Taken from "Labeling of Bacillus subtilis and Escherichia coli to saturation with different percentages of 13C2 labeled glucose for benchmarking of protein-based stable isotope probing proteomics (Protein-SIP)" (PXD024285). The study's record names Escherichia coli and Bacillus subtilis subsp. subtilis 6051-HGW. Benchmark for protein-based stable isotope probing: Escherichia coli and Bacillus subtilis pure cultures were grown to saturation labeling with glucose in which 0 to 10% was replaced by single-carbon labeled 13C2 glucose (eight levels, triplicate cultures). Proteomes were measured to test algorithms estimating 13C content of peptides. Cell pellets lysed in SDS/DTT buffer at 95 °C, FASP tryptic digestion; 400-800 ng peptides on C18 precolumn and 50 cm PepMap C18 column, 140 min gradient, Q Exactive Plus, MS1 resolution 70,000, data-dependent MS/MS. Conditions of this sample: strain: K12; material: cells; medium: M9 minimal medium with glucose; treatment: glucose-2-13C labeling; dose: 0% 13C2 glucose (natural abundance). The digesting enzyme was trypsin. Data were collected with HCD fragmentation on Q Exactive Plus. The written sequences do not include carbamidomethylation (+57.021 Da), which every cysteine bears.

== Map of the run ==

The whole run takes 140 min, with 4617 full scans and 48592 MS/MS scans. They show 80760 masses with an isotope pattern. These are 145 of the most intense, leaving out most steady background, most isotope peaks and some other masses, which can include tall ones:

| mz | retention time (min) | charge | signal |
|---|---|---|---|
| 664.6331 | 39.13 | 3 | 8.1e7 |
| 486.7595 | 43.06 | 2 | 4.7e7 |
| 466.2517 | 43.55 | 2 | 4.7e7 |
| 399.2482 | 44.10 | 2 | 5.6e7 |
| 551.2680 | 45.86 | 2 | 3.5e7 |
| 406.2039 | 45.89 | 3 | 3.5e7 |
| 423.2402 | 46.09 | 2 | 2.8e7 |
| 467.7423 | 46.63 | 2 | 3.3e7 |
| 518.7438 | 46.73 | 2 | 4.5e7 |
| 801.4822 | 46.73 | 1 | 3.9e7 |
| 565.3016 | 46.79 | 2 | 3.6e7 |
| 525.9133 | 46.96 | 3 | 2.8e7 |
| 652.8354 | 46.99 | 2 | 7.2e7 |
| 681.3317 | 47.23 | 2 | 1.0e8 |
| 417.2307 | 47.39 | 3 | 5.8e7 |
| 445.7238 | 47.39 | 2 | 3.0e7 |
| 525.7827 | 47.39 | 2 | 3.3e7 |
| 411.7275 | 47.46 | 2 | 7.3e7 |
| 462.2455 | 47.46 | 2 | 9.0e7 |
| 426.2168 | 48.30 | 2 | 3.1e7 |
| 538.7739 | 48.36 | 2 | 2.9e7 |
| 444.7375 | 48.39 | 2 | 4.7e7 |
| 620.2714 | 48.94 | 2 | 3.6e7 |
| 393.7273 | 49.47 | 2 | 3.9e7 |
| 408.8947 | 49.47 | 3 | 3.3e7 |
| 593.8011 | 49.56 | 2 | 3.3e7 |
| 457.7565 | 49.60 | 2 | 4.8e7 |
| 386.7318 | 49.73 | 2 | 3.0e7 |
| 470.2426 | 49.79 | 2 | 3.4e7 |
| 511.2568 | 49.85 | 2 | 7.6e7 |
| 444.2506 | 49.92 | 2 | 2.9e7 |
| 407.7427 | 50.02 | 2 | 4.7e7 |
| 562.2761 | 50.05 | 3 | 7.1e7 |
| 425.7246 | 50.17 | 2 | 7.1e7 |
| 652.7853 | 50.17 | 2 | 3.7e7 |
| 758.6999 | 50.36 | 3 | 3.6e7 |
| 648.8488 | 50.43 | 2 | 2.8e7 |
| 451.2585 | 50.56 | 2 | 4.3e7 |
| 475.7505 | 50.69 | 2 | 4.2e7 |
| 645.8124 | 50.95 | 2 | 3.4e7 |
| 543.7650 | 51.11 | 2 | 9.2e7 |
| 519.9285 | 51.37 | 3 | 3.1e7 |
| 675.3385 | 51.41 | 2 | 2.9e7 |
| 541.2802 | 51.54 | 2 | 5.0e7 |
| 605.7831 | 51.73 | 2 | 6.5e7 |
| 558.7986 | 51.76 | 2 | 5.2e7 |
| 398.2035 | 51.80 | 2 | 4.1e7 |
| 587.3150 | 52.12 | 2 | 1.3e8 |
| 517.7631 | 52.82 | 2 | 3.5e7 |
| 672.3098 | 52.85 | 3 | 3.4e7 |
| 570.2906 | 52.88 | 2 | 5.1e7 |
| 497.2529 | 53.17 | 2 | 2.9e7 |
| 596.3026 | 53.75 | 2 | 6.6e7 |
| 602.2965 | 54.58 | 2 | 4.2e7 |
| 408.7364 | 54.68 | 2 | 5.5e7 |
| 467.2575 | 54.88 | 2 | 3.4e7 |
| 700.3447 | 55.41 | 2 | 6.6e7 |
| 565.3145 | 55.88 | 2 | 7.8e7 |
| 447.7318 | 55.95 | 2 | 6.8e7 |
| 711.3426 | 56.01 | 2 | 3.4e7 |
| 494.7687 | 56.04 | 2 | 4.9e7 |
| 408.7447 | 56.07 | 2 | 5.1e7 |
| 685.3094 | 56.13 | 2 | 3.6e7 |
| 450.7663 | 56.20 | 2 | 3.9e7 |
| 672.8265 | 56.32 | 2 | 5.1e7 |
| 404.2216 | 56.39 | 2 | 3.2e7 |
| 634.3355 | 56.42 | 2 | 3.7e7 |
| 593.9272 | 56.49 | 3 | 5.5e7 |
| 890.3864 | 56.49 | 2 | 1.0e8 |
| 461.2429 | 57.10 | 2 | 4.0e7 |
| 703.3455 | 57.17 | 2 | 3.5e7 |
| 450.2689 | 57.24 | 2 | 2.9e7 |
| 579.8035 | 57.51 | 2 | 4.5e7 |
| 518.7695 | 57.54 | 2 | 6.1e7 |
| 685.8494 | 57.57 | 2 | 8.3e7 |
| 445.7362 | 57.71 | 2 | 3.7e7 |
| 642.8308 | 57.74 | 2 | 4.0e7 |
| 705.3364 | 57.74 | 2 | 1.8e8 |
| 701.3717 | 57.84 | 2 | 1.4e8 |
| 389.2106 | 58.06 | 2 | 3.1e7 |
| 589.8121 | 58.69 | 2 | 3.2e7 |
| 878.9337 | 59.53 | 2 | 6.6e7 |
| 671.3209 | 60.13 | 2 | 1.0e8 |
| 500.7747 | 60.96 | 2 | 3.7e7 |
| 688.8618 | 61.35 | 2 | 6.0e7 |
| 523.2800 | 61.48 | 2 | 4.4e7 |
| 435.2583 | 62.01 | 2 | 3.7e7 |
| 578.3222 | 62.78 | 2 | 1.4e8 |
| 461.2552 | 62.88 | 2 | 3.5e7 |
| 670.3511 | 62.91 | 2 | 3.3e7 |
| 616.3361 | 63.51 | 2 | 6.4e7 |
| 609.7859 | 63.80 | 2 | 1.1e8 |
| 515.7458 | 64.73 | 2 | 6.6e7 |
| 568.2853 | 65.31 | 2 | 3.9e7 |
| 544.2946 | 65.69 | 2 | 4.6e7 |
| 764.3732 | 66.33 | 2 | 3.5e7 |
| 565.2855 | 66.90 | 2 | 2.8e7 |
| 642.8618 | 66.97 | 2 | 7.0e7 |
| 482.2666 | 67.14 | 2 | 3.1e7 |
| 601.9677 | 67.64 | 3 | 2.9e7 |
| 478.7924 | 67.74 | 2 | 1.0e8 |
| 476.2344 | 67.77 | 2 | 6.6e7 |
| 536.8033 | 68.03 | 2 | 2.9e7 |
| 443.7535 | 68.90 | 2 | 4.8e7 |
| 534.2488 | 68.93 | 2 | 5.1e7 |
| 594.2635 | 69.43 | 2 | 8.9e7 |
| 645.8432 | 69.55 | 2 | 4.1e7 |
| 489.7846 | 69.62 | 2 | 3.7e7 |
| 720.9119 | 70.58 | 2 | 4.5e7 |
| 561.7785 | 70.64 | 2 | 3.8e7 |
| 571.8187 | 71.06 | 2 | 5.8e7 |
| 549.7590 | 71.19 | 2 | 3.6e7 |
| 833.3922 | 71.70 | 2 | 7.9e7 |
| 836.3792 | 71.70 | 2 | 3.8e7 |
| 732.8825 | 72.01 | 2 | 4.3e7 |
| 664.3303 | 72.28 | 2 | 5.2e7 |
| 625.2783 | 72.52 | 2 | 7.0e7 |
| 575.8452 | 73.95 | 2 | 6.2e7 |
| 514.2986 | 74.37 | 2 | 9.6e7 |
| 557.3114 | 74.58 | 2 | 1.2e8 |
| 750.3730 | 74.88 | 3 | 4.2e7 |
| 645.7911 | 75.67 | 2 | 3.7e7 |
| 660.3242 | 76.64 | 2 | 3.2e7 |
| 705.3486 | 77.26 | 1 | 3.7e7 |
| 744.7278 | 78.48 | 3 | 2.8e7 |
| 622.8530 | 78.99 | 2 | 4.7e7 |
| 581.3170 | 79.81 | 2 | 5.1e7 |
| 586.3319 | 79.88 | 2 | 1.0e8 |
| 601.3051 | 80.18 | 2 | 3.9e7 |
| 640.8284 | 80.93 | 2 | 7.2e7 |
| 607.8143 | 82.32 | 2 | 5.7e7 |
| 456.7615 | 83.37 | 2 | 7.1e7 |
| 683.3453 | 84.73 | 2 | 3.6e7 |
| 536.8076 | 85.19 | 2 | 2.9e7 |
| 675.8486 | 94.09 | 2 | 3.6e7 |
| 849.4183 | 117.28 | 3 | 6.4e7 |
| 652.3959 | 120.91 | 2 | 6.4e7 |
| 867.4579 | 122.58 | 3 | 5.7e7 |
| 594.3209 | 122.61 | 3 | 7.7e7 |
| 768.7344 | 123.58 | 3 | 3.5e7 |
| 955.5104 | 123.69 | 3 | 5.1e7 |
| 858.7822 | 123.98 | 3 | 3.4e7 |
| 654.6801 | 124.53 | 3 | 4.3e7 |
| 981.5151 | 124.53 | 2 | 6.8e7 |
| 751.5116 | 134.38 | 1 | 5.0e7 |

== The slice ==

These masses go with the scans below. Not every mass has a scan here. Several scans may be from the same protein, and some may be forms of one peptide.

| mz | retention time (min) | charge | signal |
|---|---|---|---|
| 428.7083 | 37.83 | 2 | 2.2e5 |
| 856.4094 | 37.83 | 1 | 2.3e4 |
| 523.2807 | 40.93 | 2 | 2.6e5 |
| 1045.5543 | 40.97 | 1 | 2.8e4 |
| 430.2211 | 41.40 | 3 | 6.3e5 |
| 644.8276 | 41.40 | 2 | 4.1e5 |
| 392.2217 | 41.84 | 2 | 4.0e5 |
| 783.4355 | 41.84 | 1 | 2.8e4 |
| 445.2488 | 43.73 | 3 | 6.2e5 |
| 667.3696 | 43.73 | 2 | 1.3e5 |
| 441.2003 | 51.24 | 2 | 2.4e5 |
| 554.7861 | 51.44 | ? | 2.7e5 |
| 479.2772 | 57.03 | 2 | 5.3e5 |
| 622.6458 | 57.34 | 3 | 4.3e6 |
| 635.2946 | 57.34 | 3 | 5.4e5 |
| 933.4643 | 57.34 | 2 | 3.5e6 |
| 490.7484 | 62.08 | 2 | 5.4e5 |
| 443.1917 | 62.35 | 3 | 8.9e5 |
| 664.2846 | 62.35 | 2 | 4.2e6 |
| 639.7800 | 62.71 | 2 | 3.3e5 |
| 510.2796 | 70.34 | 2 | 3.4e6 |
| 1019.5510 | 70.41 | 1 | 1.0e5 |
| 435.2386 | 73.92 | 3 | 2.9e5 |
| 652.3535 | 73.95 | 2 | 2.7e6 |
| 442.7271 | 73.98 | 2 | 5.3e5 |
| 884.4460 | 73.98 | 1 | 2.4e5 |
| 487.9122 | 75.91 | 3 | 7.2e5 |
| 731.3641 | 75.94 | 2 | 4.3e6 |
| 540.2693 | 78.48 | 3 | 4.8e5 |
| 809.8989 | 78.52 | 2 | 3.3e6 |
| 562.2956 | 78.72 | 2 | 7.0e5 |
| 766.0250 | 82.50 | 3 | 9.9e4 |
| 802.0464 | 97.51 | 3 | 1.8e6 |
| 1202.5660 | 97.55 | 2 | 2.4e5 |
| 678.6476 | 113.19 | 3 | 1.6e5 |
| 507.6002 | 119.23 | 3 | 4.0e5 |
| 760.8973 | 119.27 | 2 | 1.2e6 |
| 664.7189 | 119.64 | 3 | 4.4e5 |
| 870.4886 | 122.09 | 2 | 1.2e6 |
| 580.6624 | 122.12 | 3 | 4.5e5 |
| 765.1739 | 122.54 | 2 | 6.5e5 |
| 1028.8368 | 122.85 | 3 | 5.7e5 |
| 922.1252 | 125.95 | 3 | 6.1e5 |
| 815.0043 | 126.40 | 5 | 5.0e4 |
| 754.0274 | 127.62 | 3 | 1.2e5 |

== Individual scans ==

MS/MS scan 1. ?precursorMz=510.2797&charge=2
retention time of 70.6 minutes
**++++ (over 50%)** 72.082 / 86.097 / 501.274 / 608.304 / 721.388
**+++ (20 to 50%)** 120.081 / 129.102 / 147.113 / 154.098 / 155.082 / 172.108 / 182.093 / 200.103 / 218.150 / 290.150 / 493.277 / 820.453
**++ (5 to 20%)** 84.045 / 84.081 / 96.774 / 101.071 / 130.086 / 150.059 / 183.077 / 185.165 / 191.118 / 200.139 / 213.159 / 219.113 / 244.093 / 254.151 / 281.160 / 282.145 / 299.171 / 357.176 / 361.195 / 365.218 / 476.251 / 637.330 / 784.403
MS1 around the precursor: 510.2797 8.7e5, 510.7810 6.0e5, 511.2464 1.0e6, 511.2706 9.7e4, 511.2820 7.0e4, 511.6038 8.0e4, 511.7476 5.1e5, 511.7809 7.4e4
Match: QAVLDQFAK
Estimated confidence: firm, 99%
Lower-ranked matches: none close
Protein: Probable quinol monooxygenase YgiN (ygiN, P0ADU3)
Labelled peaks: V immonium (72.082) | Q-17 immonium (84.045) | K-17 immonium (84.081) | L/I immonium (86.097) | a1 (101.071) | F immonium (120.081) | y1-18 (129.102) | y1-17 (130.086) | y1 (147.113) | a2 (172.108) | b2-18 (182.093) | b2-17 (183.077) | int. VL-28 (185.165) | int. FA-28 (191.118) | b2 (200.103) | y2-18 (200.139) | int. VL (213.159) | y2 (218.150) | int. FA (219.113) | int. DQ (244.093) | b3-18 (281.160) | b3-17 (282.145) | b3 (299.171) | int. LDQ (357.176) | y6^2 (361.195) | y3 (365.218) | y4-17 (476.251) | y4 (493.277) | parent-18^2 (501.274) | y5 (608.304) | b6-18 (637.330) | y6 (721.388) | b7-18 (784.403) | y7 (820.453)

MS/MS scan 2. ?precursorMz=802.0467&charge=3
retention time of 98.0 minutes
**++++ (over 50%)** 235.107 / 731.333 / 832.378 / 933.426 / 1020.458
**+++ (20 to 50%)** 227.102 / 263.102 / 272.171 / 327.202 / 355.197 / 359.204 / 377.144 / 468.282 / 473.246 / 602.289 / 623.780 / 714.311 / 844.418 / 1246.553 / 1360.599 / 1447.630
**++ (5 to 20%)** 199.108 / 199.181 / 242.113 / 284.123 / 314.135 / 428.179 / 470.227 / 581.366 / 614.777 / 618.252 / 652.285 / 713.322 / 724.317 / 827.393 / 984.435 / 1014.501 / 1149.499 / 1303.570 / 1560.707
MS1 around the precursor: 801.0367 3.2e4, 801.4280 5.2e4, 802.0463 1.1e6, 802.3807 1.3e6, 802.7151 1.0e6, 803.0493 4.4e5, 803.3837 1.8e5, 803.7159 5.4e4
Match: DFNPSGIILSGGPESTTEENSPR
Estimated confidence: firm, 99%
Lower-ranked matches: none close
Protein: GMP synthase [glutamine-hydrolyzing] (guaA, P04079)
Labelled peaks: int. PE-28 (199.108) | int. PE (227.102) | a2 (235.107) | int. PSG (242.113) | b2 (263.102) | y2 (272.171) | int. GPE (284.123) | int. PES (314.135) | int. PSGI (355.197) | y3 (359.204) | b3 (377.144) | int. ENSP (428.179) | int. PSGII (468.282) | y4 (473.246) | int. PSGIIL (581.366) | y5 (602.289) | y11-18^2 (614.777) | b6 (618.252) | y11^2 (623.780) | y12^2 (652.285) | b7-18 (713.322) | b7-17 (714.311) | y14^2 (724.317) | b7 (731.333) | b8-17 (827.393) | y7 (832.378) | b8 (844.418) | y8 (933.426) | y20^2 (1014.501) | y9 (1020.458) | y10 (1149.499) | y11 (1246.553) | y12 (1303.570) | y13 (1360.599) | y14 (1447.630) | y15 (1560.707)

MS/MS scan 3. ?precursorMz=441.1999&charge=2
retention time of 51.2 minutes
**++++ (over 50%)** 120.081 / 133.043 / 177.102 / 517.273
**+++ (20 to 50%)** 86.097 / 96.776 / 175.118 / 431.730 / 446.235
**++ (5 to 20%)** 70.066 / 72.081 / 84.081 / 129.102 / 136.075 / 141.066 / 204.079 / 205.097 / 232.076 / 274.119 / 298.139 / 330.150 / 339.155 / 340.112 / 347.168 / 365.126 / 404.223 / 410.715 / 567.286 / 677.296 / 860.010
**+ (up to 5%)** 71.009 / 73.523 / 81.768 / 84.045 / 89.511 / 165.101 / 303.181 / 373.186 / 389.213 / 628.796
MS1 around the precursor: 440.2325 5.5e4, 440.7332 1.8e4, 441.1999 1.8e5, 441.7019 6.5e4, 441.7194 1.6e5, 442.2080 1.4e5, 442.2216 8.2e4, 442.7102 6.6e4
Match: GFCAGVDR
Estimated confidence: firm, 99%
Lower-ranked matches: none close
Protein: 4-hydroxy-3-methylbut-2-enyl diphosphate reductase (ispH, P62625)
Labelled peaks: V immonium (72.081) | F immonium (120.081) | C(cam) immonium (133.043) | y1 (175.118) | a2 (177.102) | int. CA-28 (204.079) | b2 (205.097) | int. CA (232.076) | y6-18^2 (330.150) | y6^2 (339.155) | b3 (365.126) | y3 (389.213) | y4 (446.235) | y5 (517.273) | y6 (677.296)

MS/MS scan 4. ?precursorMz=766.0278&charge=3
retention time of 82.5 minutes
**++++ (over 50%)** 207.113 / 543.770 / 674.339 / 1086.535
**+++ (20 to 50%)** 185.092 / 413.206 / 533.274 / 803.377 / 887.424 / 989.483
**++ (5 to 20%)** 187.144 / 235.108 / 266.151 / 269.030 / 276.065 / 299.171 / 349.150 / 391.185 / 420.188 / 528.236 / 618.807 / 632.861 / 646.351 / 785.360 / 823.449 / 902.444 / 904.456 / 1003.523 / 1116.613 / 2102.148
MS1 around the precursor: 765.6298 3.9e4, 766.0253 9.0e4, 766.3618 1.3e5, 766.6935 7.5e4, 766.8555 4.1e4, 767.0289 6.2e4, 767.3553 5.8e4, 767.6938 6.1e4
Match: AYGGALICDSTTPSVEPSVEDK
Estimated confidence: firm, 99%
Lower-ranked matches: none close
Protein: Putative aga operon transcriptional repressor (agaR, P0ACK4)
Labelled peaks: int. PS (185.092) | a2 (207.113) | b2 (235.108) | int. CD (276.065) | int. GGAL (299.171) | b4 (349.150) | y3 (391.185) | int. PSVE (413.206) | b5 (420.188) | b6 (533.274) | y10^2 (543.770) | b7 (646.351) | y6 (674.339) | y7-18 (785.360) | y7 (803.377) | y8 (902.444) | y9 (989.483) | y10 (1086.535)

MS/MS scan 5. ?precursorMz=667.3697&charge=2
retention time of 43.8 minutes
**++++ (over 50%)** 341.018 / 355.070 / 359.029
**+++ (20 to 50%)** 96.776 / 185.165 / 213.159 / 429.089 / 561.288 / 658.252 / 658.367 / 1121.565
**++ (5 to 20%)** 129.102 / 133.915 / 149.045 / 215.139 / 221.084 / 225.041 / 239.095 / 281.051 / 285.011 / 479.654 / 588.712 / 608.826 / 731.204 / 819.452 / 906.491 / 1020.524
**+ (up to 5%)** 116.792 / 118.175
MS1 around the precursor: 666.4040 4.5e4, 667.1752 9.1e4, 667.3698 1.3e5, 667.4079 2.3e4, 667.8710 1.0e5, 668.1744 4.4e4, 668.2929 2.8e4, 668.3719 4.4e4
Match: VLTNSETNSIKK
Estimated confidence: good, 90%
Lower-ranked matches: none close
Protein: Uncharacterized protein YjbD (yjbD, P32685)
Labelled peaks: y1-18 (129.102) | a2 (185.165) | b2 (213.159) | y10^2 (561.288) | y11-18^2 (608.826) | parent-18^2 (658.367) | y7 (819.452) | y8 (906.491) | y9 (1020.524) | y10 (1121.565)

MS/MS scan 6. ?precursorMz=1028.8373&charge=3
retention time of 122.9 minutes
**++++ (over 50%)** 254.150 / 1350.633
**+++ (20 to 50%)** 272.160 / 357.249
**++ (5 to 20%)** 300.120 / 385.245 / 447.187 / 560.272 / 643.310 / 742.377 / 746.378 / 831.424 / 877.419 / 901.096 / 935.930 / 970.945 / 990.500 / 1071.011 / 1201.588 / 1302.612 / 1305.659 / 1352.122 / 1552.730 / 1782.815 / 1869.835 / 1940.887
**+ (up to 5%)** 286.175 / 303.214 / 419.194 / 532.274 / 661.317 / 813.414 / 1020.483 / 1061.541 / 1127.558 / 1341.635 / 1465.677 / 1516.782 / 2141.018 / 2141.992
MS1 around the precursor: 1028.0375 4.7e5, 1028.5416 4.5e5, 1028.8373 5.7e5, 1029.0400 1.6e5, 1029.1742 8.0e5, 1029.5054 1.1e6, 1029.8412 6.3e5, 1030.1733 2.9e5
Match: VTAIPSDFITVASTESCPFAIMANEEKR
Estimated confidence: firm, 99%
Lower-ranked matches: none close
Protein: GMP synthase [glutamine-hydrolyzing] (guaA, P04079)
Labelled peaks: b3-18 (254.150) | b3 (272.160) | int. TAI (286.175) | int. PSD (300.120) | y2 (303.214) | a4 (357.249) | b4 (385.245) | int. PSDF (447.187) | int. PSDFI (560.272) | int. PSDFIT (661.317) | y6 (746.378) | b8-18 (813.414) | b8 (831.424) | y7 (877.419) | y17^2 (970.945) | y8 (990.500) | y18^2 (1020.483) | y9 (1061.541) | y19^2 (1071.011) | y20^2 (1127.558) | y11 (1305.659) | y24-18^2 (1341.635) | y24^2 (1350.633) | y12 (1465.677) | y13 (1552.730) | y15 (1782.815) | y16 (1869.835) | y17 (1940.887) | y19 (2141.018)

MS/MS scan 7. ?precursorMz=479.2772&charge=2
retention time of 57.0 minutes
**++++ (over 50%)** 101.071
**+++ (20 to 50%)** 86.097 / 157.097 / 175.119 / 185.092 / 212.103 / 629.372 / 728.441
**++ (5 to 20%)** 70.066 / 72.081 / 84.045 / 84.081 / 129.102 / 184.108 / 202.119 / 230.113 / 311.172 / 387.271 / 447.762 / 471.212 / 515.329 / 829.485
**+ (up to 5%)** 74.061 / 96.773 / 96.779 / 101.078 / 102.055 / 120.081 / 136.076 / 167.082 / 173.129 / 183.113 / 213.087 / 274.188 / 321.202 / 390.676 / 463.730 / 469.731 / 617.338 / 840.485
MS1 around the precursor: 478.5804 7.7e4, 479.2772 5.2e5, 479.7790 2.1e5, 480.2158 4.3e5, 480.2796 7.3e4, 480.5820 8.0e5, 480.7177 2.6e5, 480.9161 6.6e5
Match: QTVNQIVR
Estimated confidence: fair, 75%
Lower-ranked matches: none of these - speculative, 25%
Labelled peaks: V immonium (72.081) | T immonium (74.061) | Q-17 immonium (84.045) | L/I immonium (86.097) | a1 (101.071) | y1 (175.119) | a2 (202.119) | b2-18 (212.103) | b2-17 (213.087) | b2 (230.113) | y2 (274.188) | b3-18 (311.172) | y3 (387.271) | y4 (515.329) | y5 (629.372) | y6 (728.441) | y7 (829.485)

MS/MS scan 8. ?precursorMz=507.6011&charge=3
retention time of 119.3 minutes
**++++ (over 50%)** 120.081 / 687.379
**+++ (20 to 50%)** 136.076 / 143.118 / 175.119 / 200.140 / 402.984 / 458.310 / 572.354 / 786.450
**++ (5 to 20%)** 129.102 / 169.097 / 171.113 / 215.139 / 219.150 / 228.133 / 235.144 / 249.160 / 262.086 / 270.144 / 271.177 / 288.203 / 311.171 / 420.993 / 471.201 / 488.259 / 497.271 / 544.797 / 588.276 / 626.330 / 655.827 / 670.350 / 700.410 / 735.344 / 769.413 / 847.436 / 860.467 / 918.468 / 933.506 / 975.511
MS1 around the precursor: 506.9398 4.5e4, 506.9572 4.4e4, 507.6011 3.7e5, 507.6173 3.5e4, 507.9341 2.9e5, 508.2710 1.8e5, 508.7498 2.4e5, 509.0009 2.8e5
Match: NLTCVFVDNGLLR
Estimated confidence: firm, 99%
Lower-ranked matches: none close
Protein: GMP synthase [glutamine-hydrolyzing] (guaA, P04079)
Labelled peaks: F immonium (120.081) | int. GL-28 (143.118) | int. GL (171.113) | y1 (175.119) | a2 (200.140) | int. LT (215.139) | b2 (228.133) | int. TC (262.086) | y2-17 (271.177) | y2 (288.203) | b3-18 (311.171) | y4 (458.310) | b4-18 (471.201) | y5 (572.354) | b5 (588.276) | y6-17 (670.350) | y6 (687.379) | b6 (735.344) | y7-17 (769.413) | y7 (786.450) | y8 (933.506)

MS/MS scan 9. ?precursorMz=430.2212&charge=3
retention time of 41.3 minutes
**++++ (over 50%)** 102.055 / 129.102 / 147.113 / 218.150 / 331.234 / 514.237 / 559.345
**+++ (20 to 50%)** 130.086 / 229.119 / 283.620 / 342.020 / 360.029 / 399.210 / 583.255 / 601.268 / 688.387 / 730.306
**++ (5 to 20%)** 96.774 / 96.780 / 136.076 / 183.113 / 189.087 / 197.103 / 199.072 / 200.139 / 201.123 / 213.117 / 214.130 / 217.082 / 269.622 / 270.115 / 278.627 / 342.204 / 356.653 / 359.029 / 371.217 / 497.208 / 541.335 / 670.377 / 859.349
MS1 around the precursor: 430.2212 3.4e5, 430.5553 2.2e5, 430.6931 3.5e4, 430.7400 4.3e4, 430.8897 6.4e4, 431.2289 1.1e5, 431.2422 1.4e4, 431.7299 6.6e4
Match: GRGQDSEEVIAK
Estimated confidence: firm, 99%
Lower-ranked matches: none close
Protein: Guanylate kinase (gmk, P60546)
Labelled peaks: E immonium (102.055) | y1-18 (129.102) | y1-17 (130.086) | y1 (147.113) | int. SE-28 (189.087) | b2-17 (197.103) | int. SE-18 (199.072) | y2-18 (200.139) | y2-17 (201.123) | b2 (214.130) | int. SE (217.082) | y2 (218.150) | int. EV (229.119) | y3 (331.234) | int. EVI (342.204) | b7-18^2 (356.653) | a4 (371.217) | b4 (399.210) | b5-17 (497.208) | b5 (514.237) | y5-18 (541.335) | y5 (559.345) | b6-18 (583.255) | b6 (601.268) | y6-18 (670.377) | y6 (688.387) | b7 (730.306) | b8 (859.349)

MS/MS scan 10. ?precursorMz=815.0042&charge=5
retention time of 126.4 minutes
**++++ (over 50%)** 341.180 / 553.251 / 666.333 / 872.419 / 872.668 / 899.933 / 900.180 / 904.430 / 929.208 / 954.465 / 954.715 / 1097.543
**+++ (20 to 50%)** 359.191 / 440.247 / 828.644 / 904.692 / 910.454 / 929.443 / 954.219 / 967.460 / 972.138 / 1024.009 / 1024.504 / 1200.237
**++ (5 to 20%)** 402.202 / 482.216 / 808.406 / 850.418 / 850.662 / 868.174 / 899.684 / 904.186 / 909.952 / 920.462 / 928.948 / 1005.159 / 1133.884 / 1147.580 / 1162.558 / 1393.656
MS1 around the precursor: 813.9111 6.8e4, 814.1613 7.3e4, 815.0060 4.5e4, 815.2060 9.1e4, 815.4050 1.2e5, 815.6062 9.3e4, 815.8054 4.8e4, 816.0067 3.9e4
Match: TGVTVQSSLDAVKDDFDVFIDFTRPEGTLNHLAFCR
Estimated confidence: good, 90%
Lower-ranked matches: none close
Protein: 4-hydroxy-tetrahydrodipicolinate reductase (dapB, P04036)
Labelled peaks: b4-18 (341.180) | b4 (359.191) | y6^2 (402.202) | b5-18 (440.247) | y3 (482.216) | y4 (553.251) | y5 (666.333) | y15^2 (909.952) | y15^2 isotope (910.454) | y16^2 (967.460) | y17^2 (1024.009) | y17^2 isotope (1024.504) | y18^2 (1097.543) | y30^3 (1162.558)

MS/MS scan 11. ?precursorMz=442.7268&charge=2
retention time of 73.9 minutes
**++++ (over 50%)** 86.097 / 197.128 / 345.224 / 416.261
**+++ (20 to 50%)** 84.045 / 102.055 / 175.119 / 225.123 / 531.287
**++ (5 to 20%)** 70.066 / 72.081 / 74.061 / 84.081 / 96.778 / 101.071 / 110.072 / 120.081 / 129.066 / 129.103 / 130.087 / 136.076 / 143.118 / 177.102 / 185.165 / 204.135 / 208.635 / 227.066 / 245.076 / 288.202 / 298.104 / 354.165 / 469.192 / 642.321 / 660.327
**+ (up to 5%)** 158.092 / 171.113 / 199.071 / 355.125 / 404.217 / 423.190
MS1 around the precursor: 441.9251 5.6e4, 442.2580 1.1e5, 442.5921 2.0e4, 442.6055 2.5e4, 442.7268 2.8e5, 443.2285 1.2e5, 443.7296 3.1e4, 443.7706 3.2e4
Match: [-17.0265]-QIEDAGLR
Estimated confidence: firm, 99%
Lower-ranked matches: none close
Protein: CTP synthase (pyrG, P0A7E7)
Labelled peaks: a1 (84.045) | L/I immonium (86.097) | Q immonium (101.071) | E immonium (102.055) | int. AG (129.066) | int. GL-28 (143.118) | y1-17 (158.092) | int. GL (171.113) | y1 (175.119) | a2 (197.128) | y4^2 (208.635) | b2 (225.123) | int. ED-18 (227.066) | int. ED (245.076) | y2 (288.202) | y3 (345.224) | b3 (354.165) | y4 (416.261) | b4 (469.192) | y5 (531.287) | y6-18 (642.321) | y6 (660.327)

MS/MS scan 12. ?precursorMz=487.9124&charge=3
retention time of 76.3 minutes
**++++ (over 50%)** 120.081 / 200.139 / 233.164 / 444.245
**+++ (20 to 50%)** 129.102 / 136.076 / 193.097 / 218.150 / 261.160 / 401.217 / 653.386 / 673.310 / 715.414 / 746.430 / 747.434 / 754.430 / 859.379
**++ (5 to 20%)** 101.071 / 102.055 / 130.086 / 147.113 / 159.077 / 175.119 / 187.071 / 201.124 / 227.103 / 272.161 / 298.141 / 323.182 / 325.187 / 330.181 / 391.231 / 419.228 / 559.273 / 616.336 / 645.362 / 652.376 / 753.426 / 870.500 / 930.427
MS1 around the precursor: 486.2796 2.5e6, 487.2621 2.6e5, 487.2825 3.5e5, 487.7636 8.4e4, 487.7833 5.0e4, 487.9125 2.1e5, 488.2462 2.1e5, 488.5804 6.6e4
Match: FLSALAGENDPEAK
Estimated confidence: firm, 99%
Lower-ranked matches: none close
Protein: GMP synthase [glutamine-hydrolyzing] (guaA, P04079)
Labelled peaks: E immonium (102.055) | F immonium (120.081) | y1-18 (129.102) | y1-17 (130.086) | y1 (147.113) | int. SA (159.077) | int. GE (187.071) | y2-18 (200.139) | y2-17 (201.124) | y2 (218.150) | int. PE (227.103) | a2 (233.164) | b2 (261.160) | int. LSA (272.161) | int. PEA (298.141) | b3-18 (330.181) | a4 (391.231) | b4-18 (401.217) | b4 (419.228) | y4 (444.245) | y5 (559.273) | y6 (673.310) | y8 (859.379)

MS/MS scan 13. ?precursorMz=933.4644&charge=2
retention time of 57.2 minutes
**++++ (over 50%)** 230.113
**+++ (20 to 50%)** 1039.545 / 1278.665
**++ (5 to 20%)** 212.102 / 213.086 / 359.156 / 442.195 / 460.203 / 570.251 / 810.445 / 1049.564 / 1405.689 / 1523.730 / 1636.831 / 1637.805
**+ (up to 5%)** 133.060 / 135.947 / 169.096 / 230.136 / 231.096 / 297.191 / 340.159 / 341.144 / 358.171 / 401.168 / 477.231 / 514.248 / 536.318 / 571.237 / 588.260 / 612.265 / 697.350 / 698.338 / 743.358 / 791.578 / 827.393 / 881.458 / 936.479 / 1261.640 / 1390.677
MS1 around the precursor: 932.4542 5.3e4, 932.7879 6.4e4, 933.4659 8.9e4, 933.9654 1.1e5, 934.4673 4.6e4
Match: TEQTQPAAPAKPTSDIPN
Estimated confidence: firm, 99%
Lower-ranked matches: none close
Protein: Protein-export membrane protein SecG (secG, P0AGA1)
Labelled peaks: y1 (133.060) | int. PA (169.096) | y2-18 (212.102) | b2-18 (213.086) | y2 (230.113) | b2 (231.096) | int. PAK (297.191) | int. QTQ-18 (340.159) | b3-18 (341.144) | int. QTQ (358.171) | b3 (359.156) | int. PTSD (401.168) | b4-18 (442.195) | b4 (460.203) | int. PTSDI (514.248) | int. PAAPAK (536.318) | b5-18 (570.251) | b5-17 (571.237) | b5 (588.260) | y7 (743.358) | b8 (827.393) | y10 (1039.545) | y13-17 (1261.640) | y13 (1278.665) | b14-18 (1390.677) | b15 (1523.730) | b16 (1636.831)

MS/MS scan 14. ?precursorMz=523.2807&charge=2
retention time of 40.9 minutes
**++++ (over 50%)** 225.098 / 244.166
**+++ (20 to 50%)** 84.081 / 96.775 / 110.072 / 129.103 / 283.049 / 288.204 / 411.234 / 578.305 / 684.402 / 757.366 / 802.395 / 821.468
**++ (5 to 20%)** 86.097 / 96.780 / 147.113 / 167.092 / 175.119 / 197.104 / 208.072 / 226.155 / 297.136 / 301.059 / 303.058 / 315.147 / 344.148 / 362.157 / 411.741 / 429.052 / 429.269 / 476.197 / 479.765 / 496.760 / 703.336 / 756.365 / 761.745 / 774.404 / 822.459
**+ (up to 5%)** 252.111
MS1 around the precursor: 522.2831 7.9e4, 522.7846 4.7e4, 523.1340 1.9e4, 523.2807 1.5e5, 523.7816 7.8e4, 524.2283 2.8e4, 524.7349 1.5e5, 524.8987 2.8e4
Match: SHHNVGGLPK
Estimated confidence: firm, 99%
Lower-ranked matches: none close
Protein: GMP synthase [glutamine-hydrolyzing] (guaA, P04079)
Labelled peaks: K-17 immonium (84.081) | L/I immonium (86.097) | H immonium (110.072) | y1-18 (129.103) | y1 (147.113) | a2 (197.104) | b2 (225.098) | y2-18 (226.155) | y2 (244.166) | int. HN (252.111) | b3-18 (344.148) | b3 (362.157) | y8^2 (411.234) | b4 (476.197) | y9^2 (479.765) | y7 (684.402) | a8 (774.404) | b8 (802.395) | y8 (821.468)

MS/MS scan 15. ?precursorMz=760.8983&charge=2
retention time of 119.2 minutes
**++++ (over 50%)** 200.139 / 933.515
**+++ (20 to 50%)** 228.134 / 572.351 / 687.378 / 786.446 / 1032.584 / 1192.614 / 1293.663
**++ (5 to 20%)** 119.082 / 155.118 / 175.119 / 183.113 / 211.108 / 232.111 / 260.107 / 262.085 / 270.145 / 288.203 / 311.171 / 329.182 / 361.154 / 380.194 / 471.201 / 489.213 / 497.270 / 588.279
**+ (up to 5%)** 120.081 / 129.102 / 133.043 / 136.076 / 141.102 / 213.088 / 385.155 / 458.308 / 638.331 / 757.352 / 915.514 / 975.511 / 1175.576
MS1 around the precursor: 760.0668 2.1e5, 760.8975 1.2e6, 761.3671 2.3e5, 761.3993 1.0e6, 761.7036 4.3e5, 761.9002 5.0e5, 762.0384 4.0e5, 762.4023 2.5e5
Same neutral mass as scan 8, at another charge and at about the same time. The peaks in common include scan 8's b5, y1, y2, y4, y5, y6, y7 and y8.
Match: NLTCVFVDNGLLR
Estimated confidence: firm, 99%
Lower-ranked matches: none close
Protein: GMP synthase [glutamine-hydrolyzing] (guaA, P04079)
Labelled peaks: F immonium (120.081) | C(cam) immonium (133.043) | y1 (175.119) | a2 (200.139) | b2-17 (211.108) | b2 (228.134) | int. CV-28 (232.111) | int. CV (260.107) | int. TC (262.085) | y2 (288.203) | b3-18 (311.171) | b3 (329.182) | int. TCV (361.154) | y4 (458.308) | b4-18 (471.201) | b4 (489.213) | y5 (572.351) | b5 (588.279) | y11-18^2 (638.331) | y6 (687.378) | y7 (786.446) | y8 (933.515) | y9 (1032.584) | y10 (1192.614) | y11 (1293.663)

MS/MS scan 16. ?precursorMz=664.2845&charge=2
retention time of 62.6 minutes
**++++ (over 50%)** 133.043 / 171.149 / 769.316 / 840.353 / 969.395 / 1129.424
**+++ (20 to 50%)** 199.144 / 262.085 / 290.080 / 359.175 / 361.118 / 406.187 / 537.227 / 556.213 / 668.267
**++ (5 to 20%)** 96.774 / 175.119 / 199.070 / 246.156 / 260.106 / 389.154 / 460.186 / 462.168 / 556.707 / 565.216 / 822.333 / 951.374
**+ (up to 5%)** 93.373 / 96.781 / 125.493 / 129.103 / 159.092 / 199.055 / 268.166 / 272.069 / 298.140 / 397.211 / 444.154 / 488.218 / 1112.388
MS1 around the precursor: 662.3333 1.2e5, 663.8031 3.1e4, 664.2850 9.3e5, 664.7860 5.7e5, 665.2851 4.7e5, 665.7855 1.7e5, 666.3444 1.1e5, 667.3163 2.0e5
Match: VVCEATMMCAR
Estimated confidence: firm, 99%
Lower-ranked matches: none close
Protein: 3-hydroxyacyl-[acyl-carrier-protein] dehydratase FabZ (fabZ, P0A6Q8)
Labelled peaks: C(cam) immonium (133.043) | a2 (171.149) | y1 (175.119) | b2 (199.144) | y2 (246.156) | int. VC (260.106) | int. CE-28 (262.085) | int. CE-18 (272.069) | int. CE (290.080) | b3 (359.175) | int. CEA (361.118) | y3 (406.187) | int. VCEA (460.186) | int. CEAT (462.168) | b4 (488.218) | y4 (537.227) | y9-18^2 (556.213) | y9-17^2 (556.707) | y9^2 (565.216) | y5 (668.267) | y6 (769.316) | y7 (840.353) | y8 (969.395) | y9 (1129.424)

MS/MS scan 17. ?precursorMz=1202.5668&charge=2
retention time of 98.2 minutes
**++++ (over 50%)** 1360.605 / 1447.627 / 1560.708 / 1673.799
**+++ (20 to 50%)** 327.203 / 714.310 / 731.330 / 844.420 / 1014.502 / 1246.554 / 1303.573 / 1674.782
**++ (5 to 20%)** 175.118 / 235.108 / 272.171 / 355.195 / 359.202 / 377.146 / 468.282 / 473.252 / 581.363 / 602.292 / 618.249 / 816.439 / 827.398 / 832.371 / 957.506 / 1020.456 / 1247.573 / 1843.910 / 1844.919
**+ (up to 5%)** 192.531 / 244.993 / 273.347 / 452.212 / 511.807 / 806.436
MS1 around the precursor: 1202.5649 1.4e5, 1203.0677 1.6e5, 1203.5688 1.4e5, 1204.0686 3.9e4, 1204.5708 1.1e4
Same neutral mass as scan 2, at another charge and at about the same time. Recurring here: scan 2's y7, y9, y11, y12, y13, y14, y15 and y20^2.
Match: DFNPSGIILSGGPESTTEENSPR
Estimated confidence: firm, 99%
Lower-ranked matches: none close
Protein: GMP synthase [glutamine-hydrolyzing] (guaA, P04079)
Labelled peaks: y1 (175.118) | a2 (235.108) | y2 (272.171) | int. PSGI (355.195) | y3 (359.202) | b3 (377.146) | int. PSGII (468.282) | y4 (473.252) | int. PSGIIL (581.363) | y5 (602.292) | b6 (618.249) | b7-17 (714.310) | b7 (731.330) | b8-17 (827.398) | y7 (832.371) | b8 (844.420) | b9 (957.506) | y20^2 (1014.502) | y9 (1020.456) | y11 (1246.554) | y12 (1303.573) | y13 (1360.605) | y14 (1447.627) | y15 (1560.708) | b17 (1673.799) | y18 (1843.910) | y18 isotope (1844.919)

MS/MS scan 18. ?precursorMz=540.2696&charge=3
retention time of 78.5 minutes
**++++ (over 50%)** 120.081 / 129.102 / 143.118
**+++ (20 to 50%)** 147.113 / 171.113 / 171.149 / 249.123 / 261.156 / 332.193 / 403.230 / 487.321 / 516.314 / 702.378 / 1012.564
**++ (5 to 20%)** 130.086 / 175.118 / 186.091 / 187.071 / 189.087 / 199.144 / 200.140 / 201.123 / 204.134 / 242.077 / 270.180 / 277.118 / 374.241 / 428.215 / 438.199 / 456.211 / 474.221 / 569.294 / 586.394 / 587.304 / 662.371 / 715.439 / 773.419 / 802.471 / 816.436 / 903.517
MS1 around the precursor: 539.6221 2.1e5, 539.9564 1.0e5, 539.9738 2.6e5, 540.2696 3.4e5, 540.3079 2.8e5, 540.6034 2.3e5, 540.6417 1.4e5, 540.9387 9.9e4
Match: EGSSLLGSDAGELAGAGK
Estimated confidence: firm, 99%
Lower-ranked matches: none close
Protein: 4-hydroxy-tetrahydrodipicolinate reductase (dapB, P04036)
Labelled peaks: y1-18 (129.102) | y1-17 (130.086) | y1 (147.113) | b2 (187.071) | y2 (204.134) | y4 (332.193) | y5 (403.230) | b5-18 (456.211) | b5 (474.221) | y6 (516.314) | b6-18 (569.294) | b6 (587.304) | y8 (702.378) | y9 (773.419)
Probable second peptide in the scan: AVVVTSGTTSEVLLNK (3+, m/z 539.97): b2 (171.113) | y2 (261.156) | b3 (270.180) | y3 (374.241) | y4 (487.321) | y5 (586.394) | y6 (715.439) | y7 (802.471) | y8 (903.517)

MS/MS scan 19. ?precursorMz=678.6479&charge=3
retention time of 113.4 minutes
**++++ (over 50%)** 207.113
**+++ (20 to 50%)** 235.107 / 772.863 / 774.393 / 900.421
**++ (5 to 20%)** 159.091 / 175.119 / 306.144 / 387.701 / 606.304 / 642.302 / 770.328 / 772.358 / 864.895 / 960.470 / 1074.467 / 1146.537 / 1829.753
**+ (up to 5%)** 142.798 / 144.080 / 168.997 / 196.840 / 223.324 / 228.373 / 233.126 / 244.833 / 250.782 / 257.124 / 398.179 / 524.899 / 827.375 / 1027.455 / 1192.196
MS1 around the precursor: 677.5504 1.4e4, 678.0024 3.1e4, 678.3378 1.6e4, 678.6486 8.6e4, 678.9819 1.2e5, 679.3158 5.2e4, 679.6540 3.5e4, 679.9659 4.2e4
Match: SFAGQPYHGEWPAGTCIR
Estimated confidence: firm, 99%
Lower-ranked matches: none close
Protein: Molybdopterin molybdenumtransferase (moeA, P12281)
Labelled peaks: W immonium (159.091) | y1 (175.119) | a2 (207.113) | b2 (235.107) | int. AGQ (257.124) | b3 (306.144) | y7^2 (387.701) | int. PYH (398.179) | y5 (606.304) | y11^2 (642.302) | int. PYHGEW (770.328) | y13^2 (772.358) | y13^2 isotope (772.863) | y7 (774.393) | y14-18^2 (827.375) | y15^2 (864.895) | y16^2 (900.421) | y8 (960.470) | b10 (1074.467) | y10 (1146.537)

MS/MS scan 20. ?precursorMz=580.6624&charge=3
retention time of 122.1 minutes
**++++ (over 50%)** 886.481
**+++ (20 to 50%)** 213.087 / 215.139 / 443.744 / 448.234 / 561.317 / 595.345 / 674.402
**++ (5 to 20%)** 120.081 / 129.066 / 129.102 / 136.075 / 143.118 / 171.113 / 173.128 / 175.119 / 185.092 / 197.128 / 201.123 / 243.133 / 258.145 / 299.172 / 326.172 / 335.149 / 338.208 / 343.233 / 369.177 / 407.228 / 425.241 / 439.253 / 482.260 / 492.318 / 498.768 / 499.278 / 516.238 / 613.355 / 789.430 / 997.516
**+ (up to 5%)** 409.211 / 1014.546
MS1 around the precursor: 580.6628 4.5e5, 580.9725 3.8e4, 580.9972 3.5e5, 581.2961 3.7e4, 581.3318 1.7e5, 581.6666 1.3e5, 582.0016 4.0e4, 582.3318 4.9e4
Match: ELLSIGIQPDILICR
Estimated confidence: firm, 99%
Lower-ranked matches: none close
Protein: CTP synthase (pyrG, P0A7E7)
Labelled peaks: int. IG-28 (143.118) | int. IG (171.113) | int. LS-28 (173.128) | y1 (175.119) | int. PD-28 (185.092) | int. LS (201.123) | int. PD (213.087) | a2 (215.139) | b2 (243.133) | int. SIG (258.145) | int. GIQ (299.172) | int. PDI (326.172) | y2 (335.149) | b3-18 (338.208) | b4-18 (425.241) | int. PDIL (439.253) | y7^2 (443.744) | y3 (448.234) | y8-18^2 (498.768) | y4 (561.317) | b6-18 (595.345) | b6 (613.355) | y5 (674.402) | y6 (789.430) | y7 (886.481) | y8-17 (997.516) | y8 (1014.546)

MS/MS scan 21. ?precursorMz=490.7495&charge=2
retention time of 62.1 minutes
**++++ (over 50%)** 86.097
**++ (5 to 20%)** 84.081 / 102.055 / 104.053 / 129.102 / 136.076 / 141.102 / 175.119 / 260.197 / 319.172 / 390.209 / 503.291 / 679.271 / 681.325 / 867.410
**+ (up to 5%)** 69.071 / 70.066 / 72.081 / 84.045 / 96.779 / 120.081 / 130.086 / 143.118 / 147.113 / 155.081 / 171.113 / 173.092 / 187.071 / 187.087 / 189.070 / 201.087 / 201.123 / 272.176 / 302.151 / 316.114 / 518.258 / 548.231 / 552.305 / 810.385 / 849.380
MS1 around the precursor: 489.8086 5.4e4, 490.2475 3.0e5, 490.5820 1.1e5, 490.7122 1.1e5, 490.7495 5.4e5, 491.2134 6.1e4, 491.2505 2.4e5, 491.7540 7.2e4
Match: IGEEYELK
Estimated confidence: firm, 99%
Lower-ranked matches: none close
Protein: Soluble lytic murein transglycosylase (slt, P0AGC4)
Labelled peaks: E-18 immonium (84.045) | K-17 immonium (84.081) | L/I immonium (86.097) | E immonium (102.055) | y1-18 (129.102) | y1-17 (130.086) | Y immonium (136.076) | a2 (143.118) | y1 (147.113) | b2 (171.113) | int. GE (187.071) | y2 (260.197) | int. GEE (316.114) | y4 (552.305) | y6 (810.385) | y7 (867.410)

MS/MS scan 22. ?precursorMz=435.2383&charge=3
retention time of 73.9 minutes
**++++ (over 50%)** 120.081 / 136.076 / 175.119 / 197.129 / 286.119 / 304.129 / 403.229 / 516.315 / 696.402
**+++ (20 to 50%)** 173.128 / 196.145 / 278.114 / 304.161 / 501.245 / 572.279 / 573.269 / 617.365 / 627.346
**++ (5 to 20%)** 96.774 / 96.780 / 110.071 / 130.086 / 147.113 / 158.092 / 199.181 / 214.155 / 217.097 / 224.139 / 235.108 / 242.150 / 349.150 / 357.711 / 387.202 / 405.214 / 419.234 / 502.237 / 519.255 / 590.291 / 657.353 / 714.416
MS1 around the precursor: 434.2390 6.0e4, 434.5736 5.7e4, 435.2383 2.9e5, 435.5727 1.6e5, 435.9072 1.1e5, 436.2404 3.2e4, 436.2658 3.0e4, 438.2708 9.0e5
Match: QLYNAPTIVER
Estimated confidence: firm, 99%
Lower-ranked matches: none close
Protein: CTP synthase (pyrG, P0A7E7)
Labelled peaks: Y immonium (136.076) | y1-17 (158.092) | y1 (175.119) | a2 (214.155) | b2-18 (224.139) | b2 (242.150) | int. YN (278.114) | y2 (304.161) | int. YNA (349.150) | y6^2 (357.711) | b3-18 (387.202) | y3 (403.229) | b3 (405.214) | b4-18 (501.245) | y4 (516.315) | b4 (519.255) | b5-18 (572.279) | b5-17 (573.269) | b5 (590.291) | y5 (617.365) | y6-18 (696.402) | y6 (714.416)

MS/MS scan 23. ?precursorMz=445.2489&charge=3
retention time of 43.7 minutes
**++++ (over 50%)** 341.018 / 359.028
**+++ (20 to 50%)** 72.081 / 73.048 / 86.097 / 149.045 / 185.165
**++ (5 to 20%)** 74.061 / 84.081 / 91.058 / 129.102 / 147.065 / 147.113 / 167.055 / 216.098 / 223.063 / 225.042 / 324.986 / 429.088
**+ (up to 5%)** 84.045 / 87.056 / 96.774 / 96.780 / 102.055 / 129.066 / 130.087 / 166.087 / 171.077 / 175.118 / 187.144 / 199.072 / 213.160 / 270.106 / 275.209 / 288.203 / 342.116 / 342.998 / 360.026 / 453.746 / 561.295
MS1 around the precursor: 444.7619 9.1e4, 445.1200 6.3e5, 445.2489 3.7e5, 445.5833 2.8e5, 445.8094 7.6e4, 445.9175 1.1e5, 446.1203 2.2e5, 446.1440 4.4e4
Match: VLTNSETNSIKK
Estimated confidence: good, 90%
Lower-ranked matches: none close
Protein: Uncharacterized protein YjbD (yjbD, P32685)
Labelled peaks: V immonium (72.081) | y1^2 (74.061) | E-18 immonium (84.045) | K-17 immonium (84.081) | L/I immonium (86.097) | N immonium (87.056) | E immonium (102.055) | y1-18 (129.102) | y1-17 (130.087) | y1 (147.113) | a2 (185.165) | b2 (213.160) | y2 (275.209) | y8^2 (453.746) | y10^2 (561.295)

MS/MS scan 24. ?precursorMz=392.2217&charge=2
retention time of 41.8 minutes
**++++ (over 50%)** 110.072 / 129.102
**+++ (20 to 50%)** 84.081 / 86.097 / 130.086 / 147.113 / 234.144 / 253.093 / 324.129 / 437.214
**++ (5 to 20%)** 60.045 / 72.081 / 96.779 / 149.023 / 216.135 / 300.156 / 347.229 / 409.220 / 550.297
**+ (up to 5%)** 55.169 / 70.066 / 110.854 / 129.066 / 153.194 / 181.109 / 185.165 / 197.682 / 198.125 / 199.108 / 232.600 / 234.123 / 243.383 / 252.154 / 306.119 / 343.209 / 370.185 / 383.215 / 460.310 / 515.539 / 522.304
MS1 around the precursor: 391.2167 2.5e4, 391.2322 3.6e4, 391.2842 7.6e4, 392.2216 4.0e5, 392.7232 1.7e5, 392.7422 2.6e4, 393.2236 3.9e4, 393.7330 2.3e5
Match: HDALISK
Estimated confidence: firm, 99%
Lower-ranked matches: none close
Protein: Guanylate kinase (gmk, P60546)
Labelled peaks: S immonium (60.045) | K-17 immonium (84.081) | L/I immonium (86.097) | H immonium (110.072) | y1-18 (129.102) | y1-17 (130.086) | y1 (147.113) | y2-18 (216.135) | y2 (234.144) | b2 (253.093) | int. DAL (300.156) | b3-18 (306.119) | b3 (324.129) | y3 (347.229) | parent-18^2 (383.215) | a4 (409.220) | b4 (437.214) | y4 (460.310) | a5 (522.304) | b5 (550.297)

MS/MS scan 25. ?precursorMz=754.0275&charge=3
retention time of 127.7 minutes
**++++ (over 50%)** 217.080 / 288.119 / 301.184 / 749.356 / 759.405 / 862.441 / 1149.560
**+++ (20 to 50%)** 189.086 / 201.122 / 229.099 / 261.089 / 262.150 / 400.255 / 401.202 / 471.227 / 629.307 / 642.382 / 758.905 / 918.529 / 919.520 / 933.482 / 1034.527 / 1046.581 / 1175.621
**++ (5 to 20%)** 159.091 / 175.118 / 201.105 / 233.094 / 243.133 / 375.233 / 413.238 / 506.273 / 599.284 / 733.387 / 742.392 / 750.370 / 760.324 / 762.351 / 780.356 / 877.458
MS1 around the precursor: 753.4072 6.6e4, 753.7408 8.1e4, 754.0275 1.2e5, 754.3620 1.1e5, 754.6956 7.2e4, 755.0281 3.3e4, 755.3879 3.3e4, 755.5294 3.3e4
Match: MEFTTGLMSLDTALNEMLSR
Estimated confidence: firm, 99%
Lower-ranked matches: none close
Protein: Molybdopterin molybdenumtransferase (moeA, P12281)
Labelled peaks: y1 (175.118) | a2 (233.094) | b2 (261.089) | y2 (262.150) | int. DTA (288.119) | y3 (375.233) | int. LDTA (401.202) | y4 (506.273) | y6 (749.356) | b7-18 (762.351) | b7 (780.356) | y7 (862.441) | y8 (933.482) | y9 (1034.527) | y10 (1149.560)

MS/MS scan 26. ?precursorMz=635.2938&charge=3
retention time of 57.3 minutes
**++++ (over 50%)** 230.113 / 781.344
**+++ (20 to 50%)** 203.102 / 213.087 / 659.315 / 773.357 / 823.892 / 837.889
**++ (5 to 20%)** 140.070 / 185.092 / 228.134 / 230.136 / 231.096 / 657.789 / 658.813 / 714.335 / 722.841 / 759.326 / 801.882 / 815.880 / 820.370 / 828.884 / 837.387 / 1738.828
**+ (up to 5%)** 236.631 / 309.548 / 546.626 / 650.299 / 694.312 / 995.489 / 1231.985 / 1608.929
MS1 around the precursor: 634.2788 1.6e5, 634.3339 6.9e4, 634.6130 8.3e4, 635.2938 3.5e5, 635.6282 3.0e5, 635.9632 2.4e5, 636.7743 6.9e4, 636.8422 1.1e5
Match: TEQTQPAAPAKPTSDIPN + a calcium ion in place of two protons (+37.947 Da) (site open)
Estimated confidence: tentative, 40%
Lower-ranked matches: none of these - tentative, 60%
Protein: Protein-export membrane protein SecG (secG, P0AGA1), if the peptide is right
Labelled peaks: a2 (203.102) | b2-18 (213.087) | y2 (230.113) | b2 (231.096) | y13-17^2 (650.299) | y13^2 (658.813) | y13^2 isotope (659.315) | y14-17^2 (714.335) | y14^2 (722.841) | y15^2 (773.357) | b15^2 (781.344) | b16-18^2 (828.884) | y16^2 (837.387) | b16^2 (837.889) | b10 (995.489)

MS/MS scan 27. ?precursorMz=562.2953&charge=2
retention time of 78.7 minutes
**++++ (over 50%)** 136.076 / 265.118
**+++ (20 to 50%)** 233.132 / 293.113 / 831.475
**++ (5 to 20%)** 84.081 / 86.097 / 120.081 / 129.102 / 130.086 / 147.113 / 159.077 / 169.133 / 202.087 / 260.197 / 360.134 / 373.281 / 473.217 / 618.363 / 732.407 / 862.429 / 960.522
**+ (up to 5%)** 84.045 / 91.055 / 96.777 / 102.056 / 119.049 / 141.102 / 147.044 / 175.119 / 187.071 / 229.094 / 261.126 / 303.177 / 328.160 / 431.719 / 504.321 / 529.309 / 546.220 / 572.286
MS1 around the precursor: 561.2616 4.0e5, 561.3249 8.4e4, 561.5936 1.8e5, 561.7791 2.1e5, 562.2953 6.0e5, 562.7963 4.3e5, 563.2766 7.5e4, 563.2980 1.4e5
Match: YEVNNMLLK
Estimated confidence: firm, 99%
Lower-ranked matches: none close
Protein: CTP synthase (pyrG, P0A7E7)
Labelled peaks: E-18 immonium (84.045) | K-17 immonium (84.081) | L/I immonium (86.097) | E immonium (102.056) | y1-18 (129.102) | y1-17 (130.086) | Y immonium (136.076) | y1 (147.113) | int. NN (229.094) | y2 (260.197) | a2 (265.118) | b2 (293.113) | int. VNN (328.160) | int. NNM (360.134) | y3 (373.281) | int. NNML (473.217) | y4 (504.321) | y5 (618.363) | y6 (732.407) | y7 (831.475) | y8 (960.522)

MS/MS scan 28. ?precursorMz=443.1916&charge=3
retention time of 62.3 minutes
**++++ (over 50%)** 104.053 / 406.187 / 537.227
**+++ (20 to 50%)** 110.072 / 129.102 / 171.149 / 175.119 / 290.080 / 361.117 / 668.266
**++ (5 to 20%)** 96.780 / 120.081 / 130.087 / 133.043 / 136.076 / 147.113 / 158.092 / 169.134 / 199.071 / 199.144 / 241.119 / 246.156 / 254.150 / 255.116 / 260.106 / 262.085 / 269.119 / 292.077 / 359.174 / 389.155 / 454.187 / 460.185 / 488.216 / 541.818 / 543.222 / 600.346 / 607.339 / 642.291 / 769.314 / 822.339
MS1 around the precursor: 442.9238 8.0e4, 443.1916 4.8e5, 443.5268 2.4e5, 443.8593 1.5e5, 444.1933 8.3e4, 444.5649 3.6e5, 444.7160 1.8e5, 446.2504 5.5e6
Same neutral mass as scan 16, at another charge and at about the same time. Shared peaks include scan 16's b3, b4, y1, y2, y3, y4, y5 and y6.
Match: VVCEATMMCAR
Estimated confidence: firm, 99%
Lower-ranked matches: none close
Protein: 3-hydroxyacyl-[acyl-carrier-protein] dehydratase FabZ (fabZ, P0A6Q8)
Labelled peaks: M immonium (104.053) | C(cam) immonium (133.043) | y1-17 (158.092) | a2 (171.149) | y1 (175.119) | b2 (199.144) | y2 (246.156) | int. VC (260.106) | int. CE-28 (262.085) | y4^2 (269.119) | int. CE (290.080) | int. MC (292.077) | b3 (359.174) | int. CEA (361.117) | y3 (406.187) | int. VCEA (460.185) | b4 (488.216) | y4 (537.227) | b6-18 (642.291) | y5 (668.266) | y6 (769.314) | y7-18 (822.339)

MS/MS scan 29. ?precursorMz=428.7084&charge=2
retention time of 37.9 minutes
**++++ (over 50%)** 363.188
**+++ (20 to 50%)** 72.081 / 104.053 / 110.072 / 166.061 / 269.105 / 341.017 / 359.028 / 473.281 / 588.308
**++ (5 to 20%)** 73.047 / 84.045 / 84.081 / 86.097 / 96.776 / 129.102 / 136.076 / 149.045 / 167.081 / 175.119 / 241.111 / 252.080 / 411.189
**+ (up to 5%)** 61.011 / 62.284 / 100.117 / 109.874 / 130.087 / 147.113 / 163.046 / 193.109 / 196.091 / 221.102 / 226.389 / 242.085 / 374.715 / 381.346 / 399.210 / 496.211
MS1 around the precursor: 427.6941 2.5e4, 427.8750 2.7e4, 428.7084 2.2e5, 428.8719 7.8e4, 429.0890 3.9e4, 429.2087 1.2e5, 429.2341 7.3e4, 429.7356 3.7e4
Match: MHDANIR
Estimated confidence: good, 95%
Lower-ranked matches: none close
Protein: 4-hydroxy-tetrahydrodipicolinate reductase (dapB, P04036)
Labelled peaks: L/I immonium (86.097) | M immonium (104.053) | H immonium (110.072) | y1 (175.119) | a2 (241.111) | b2 (269.105) | y6^2 (363.188) | y4 (473.281) | y5 (588.308)

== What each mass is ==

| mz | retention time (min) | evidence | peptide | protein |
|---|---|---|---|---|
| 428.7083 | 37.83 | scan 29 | MHDANIR | dapB |
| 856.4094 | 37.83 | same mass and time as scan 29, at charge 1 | MHDANIR | dapB |
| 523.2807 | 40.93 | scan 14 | SHHNVGGLPK | guaA |
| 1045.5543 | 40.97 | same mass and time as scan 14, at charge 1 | SHHNVGGLPK | guaA |
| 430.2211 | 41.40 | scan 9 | GRGQDSEEVIAK | gmk |
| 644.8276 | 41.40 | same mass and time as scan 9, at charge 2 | GRGQDSEEVIAK | gmk |
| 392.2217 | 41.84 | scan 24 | HDALISK | gmk |
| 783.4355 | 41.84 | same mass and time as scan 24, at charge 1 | HDALISK | gmk |
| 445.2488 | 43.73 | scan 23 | VLTNSETNSIKK | yjbD |
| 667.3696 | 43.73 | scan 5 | VLTNSETNSIKK | yjbD |
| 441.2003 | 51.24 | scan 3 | GFCAGVDR | ispH |
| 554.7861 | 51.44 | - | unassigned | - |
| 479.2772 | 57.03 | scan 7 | QTVNQIVR (uncertain) | - |
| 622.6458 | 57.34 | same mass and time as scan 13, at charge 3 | TEQTQPAAPAKPTSDIPN | secG |
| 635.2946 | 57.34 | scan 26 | TEQTQPAAPAKPTSDIPN and a calcium ion in place of two protons (+37.947 Da), position not fixed by the fragments (only a guess) | secG, if the peptide is right |
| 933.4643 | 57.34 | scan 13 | TEQTQPAAPAKPTSDIPN | secG |
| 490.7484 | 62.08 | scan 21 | IGEEYELK | slt |
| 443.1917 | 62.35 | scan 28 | VVCEATMMCAR | fabZ |
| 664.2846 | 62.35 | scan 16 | VVCEATMMCAR | fabZ |
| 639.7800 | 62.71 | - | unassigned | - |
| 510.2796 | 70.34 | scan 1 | QAVLDQFAK | ygiN |
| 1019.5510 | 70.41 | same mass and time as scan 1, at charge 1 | QAVLDQFAK | ygiN |
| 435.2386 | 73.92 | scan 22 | QLYNAPTIVER | pyrG |
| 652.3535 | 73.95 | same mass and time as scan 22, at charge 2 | QLYNAPTIVER | pyrG |
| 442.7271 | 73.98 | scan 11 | [-17.0265]-QIEDAGLR | pyrG |
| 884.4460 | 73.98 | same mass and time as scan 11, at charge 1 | [-17.0265]-QIEDAGLR | pyrG |
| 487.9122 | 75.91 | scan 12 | FLSALAGENDPEAK | guaA |
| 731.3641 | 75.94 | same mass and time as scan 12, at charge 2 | FLSALAGENDPEAK | guaA |
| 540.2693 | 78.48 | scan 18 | EGSSLLGSDAGELAGAGK | dapB |
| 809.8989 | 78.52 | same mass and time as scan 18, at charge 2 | EGSSLLGSDAGELAGAGK | dapB |
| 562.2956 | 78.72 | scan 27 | YEVNNMLLK | pyrG |
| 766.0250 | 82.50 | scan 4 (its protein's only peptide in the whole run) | AYGGALICDSTTPSVEPSVEDK | agaR (rests on one peptide) |
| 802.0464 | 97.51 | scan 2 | DFNPSGIILSGGPESTTEENSPR | guaA |
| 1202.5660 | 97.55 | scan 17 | DFNPSGIILSGGPESTTEENSPR | guaA |
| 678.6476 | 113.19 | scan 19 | SFAGQPYHGEWPAGTCIR | moeA |
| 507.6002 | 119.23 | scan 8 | NLTCVFVDNGLLR | guaA |
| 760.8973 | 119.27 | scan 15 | NLTCVFVDNGLLR | guaA |
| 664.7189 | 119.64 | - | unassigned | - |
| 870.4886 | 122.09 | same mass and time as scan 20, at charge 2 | ELLSIGIQPDILICR | pyrG |
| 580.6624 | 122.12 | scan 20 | ELLSIGIQPDILICR | pyrG |
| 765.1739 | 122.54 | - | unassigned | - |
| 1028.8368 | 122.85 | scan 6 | VTAIPSDFITVASTESCPFAIMANEEKR | guaA |
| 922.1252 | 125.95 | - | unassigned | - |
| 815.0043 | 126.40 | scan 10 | TGVTVQSSLDAVKDDFDVFIDFTRPEGTLNHLAFCR | dapB |
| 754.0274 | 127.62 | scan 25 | MEFTTGLMSLDTALNEMLSR | moeA |

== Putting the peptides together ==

- Scans 2, 6, 8, 12, 14, 15 and 17: 5 peptides of GMP synthase [glutamine-hydrolyzing] (guaA, P04079). These scans cover residues 48-70, 147-174, 254-266, 294-307 and 357-366 of its 525 residues.
- Scans 9 and 24: 2 peptides of Guanylate kinase (gmk, P60546). These scans cover residues 137-148 and 197-203 of its 207 residues.
- Scans 10, 18 and 29: 3 peptides of 4-hydroxy-tetrahydrodipicolinate reductase (dapB, P04036). These scans cover residues 1-7 and 40-93 of its 273 residues.
- Scans 11, 20, 22 and 27: 4 peptides of CTP synthase (pyrG, P0A7E7). These scans cover residues 197-211, 456-466 and 471-487 of its 545 residues.
- Scans 19 and 25: 2 peptides of Molybdopterin molybdenumtransferase (moeA, P12281). These scans cover residues 1-20 and 80-97 of its 411 residues.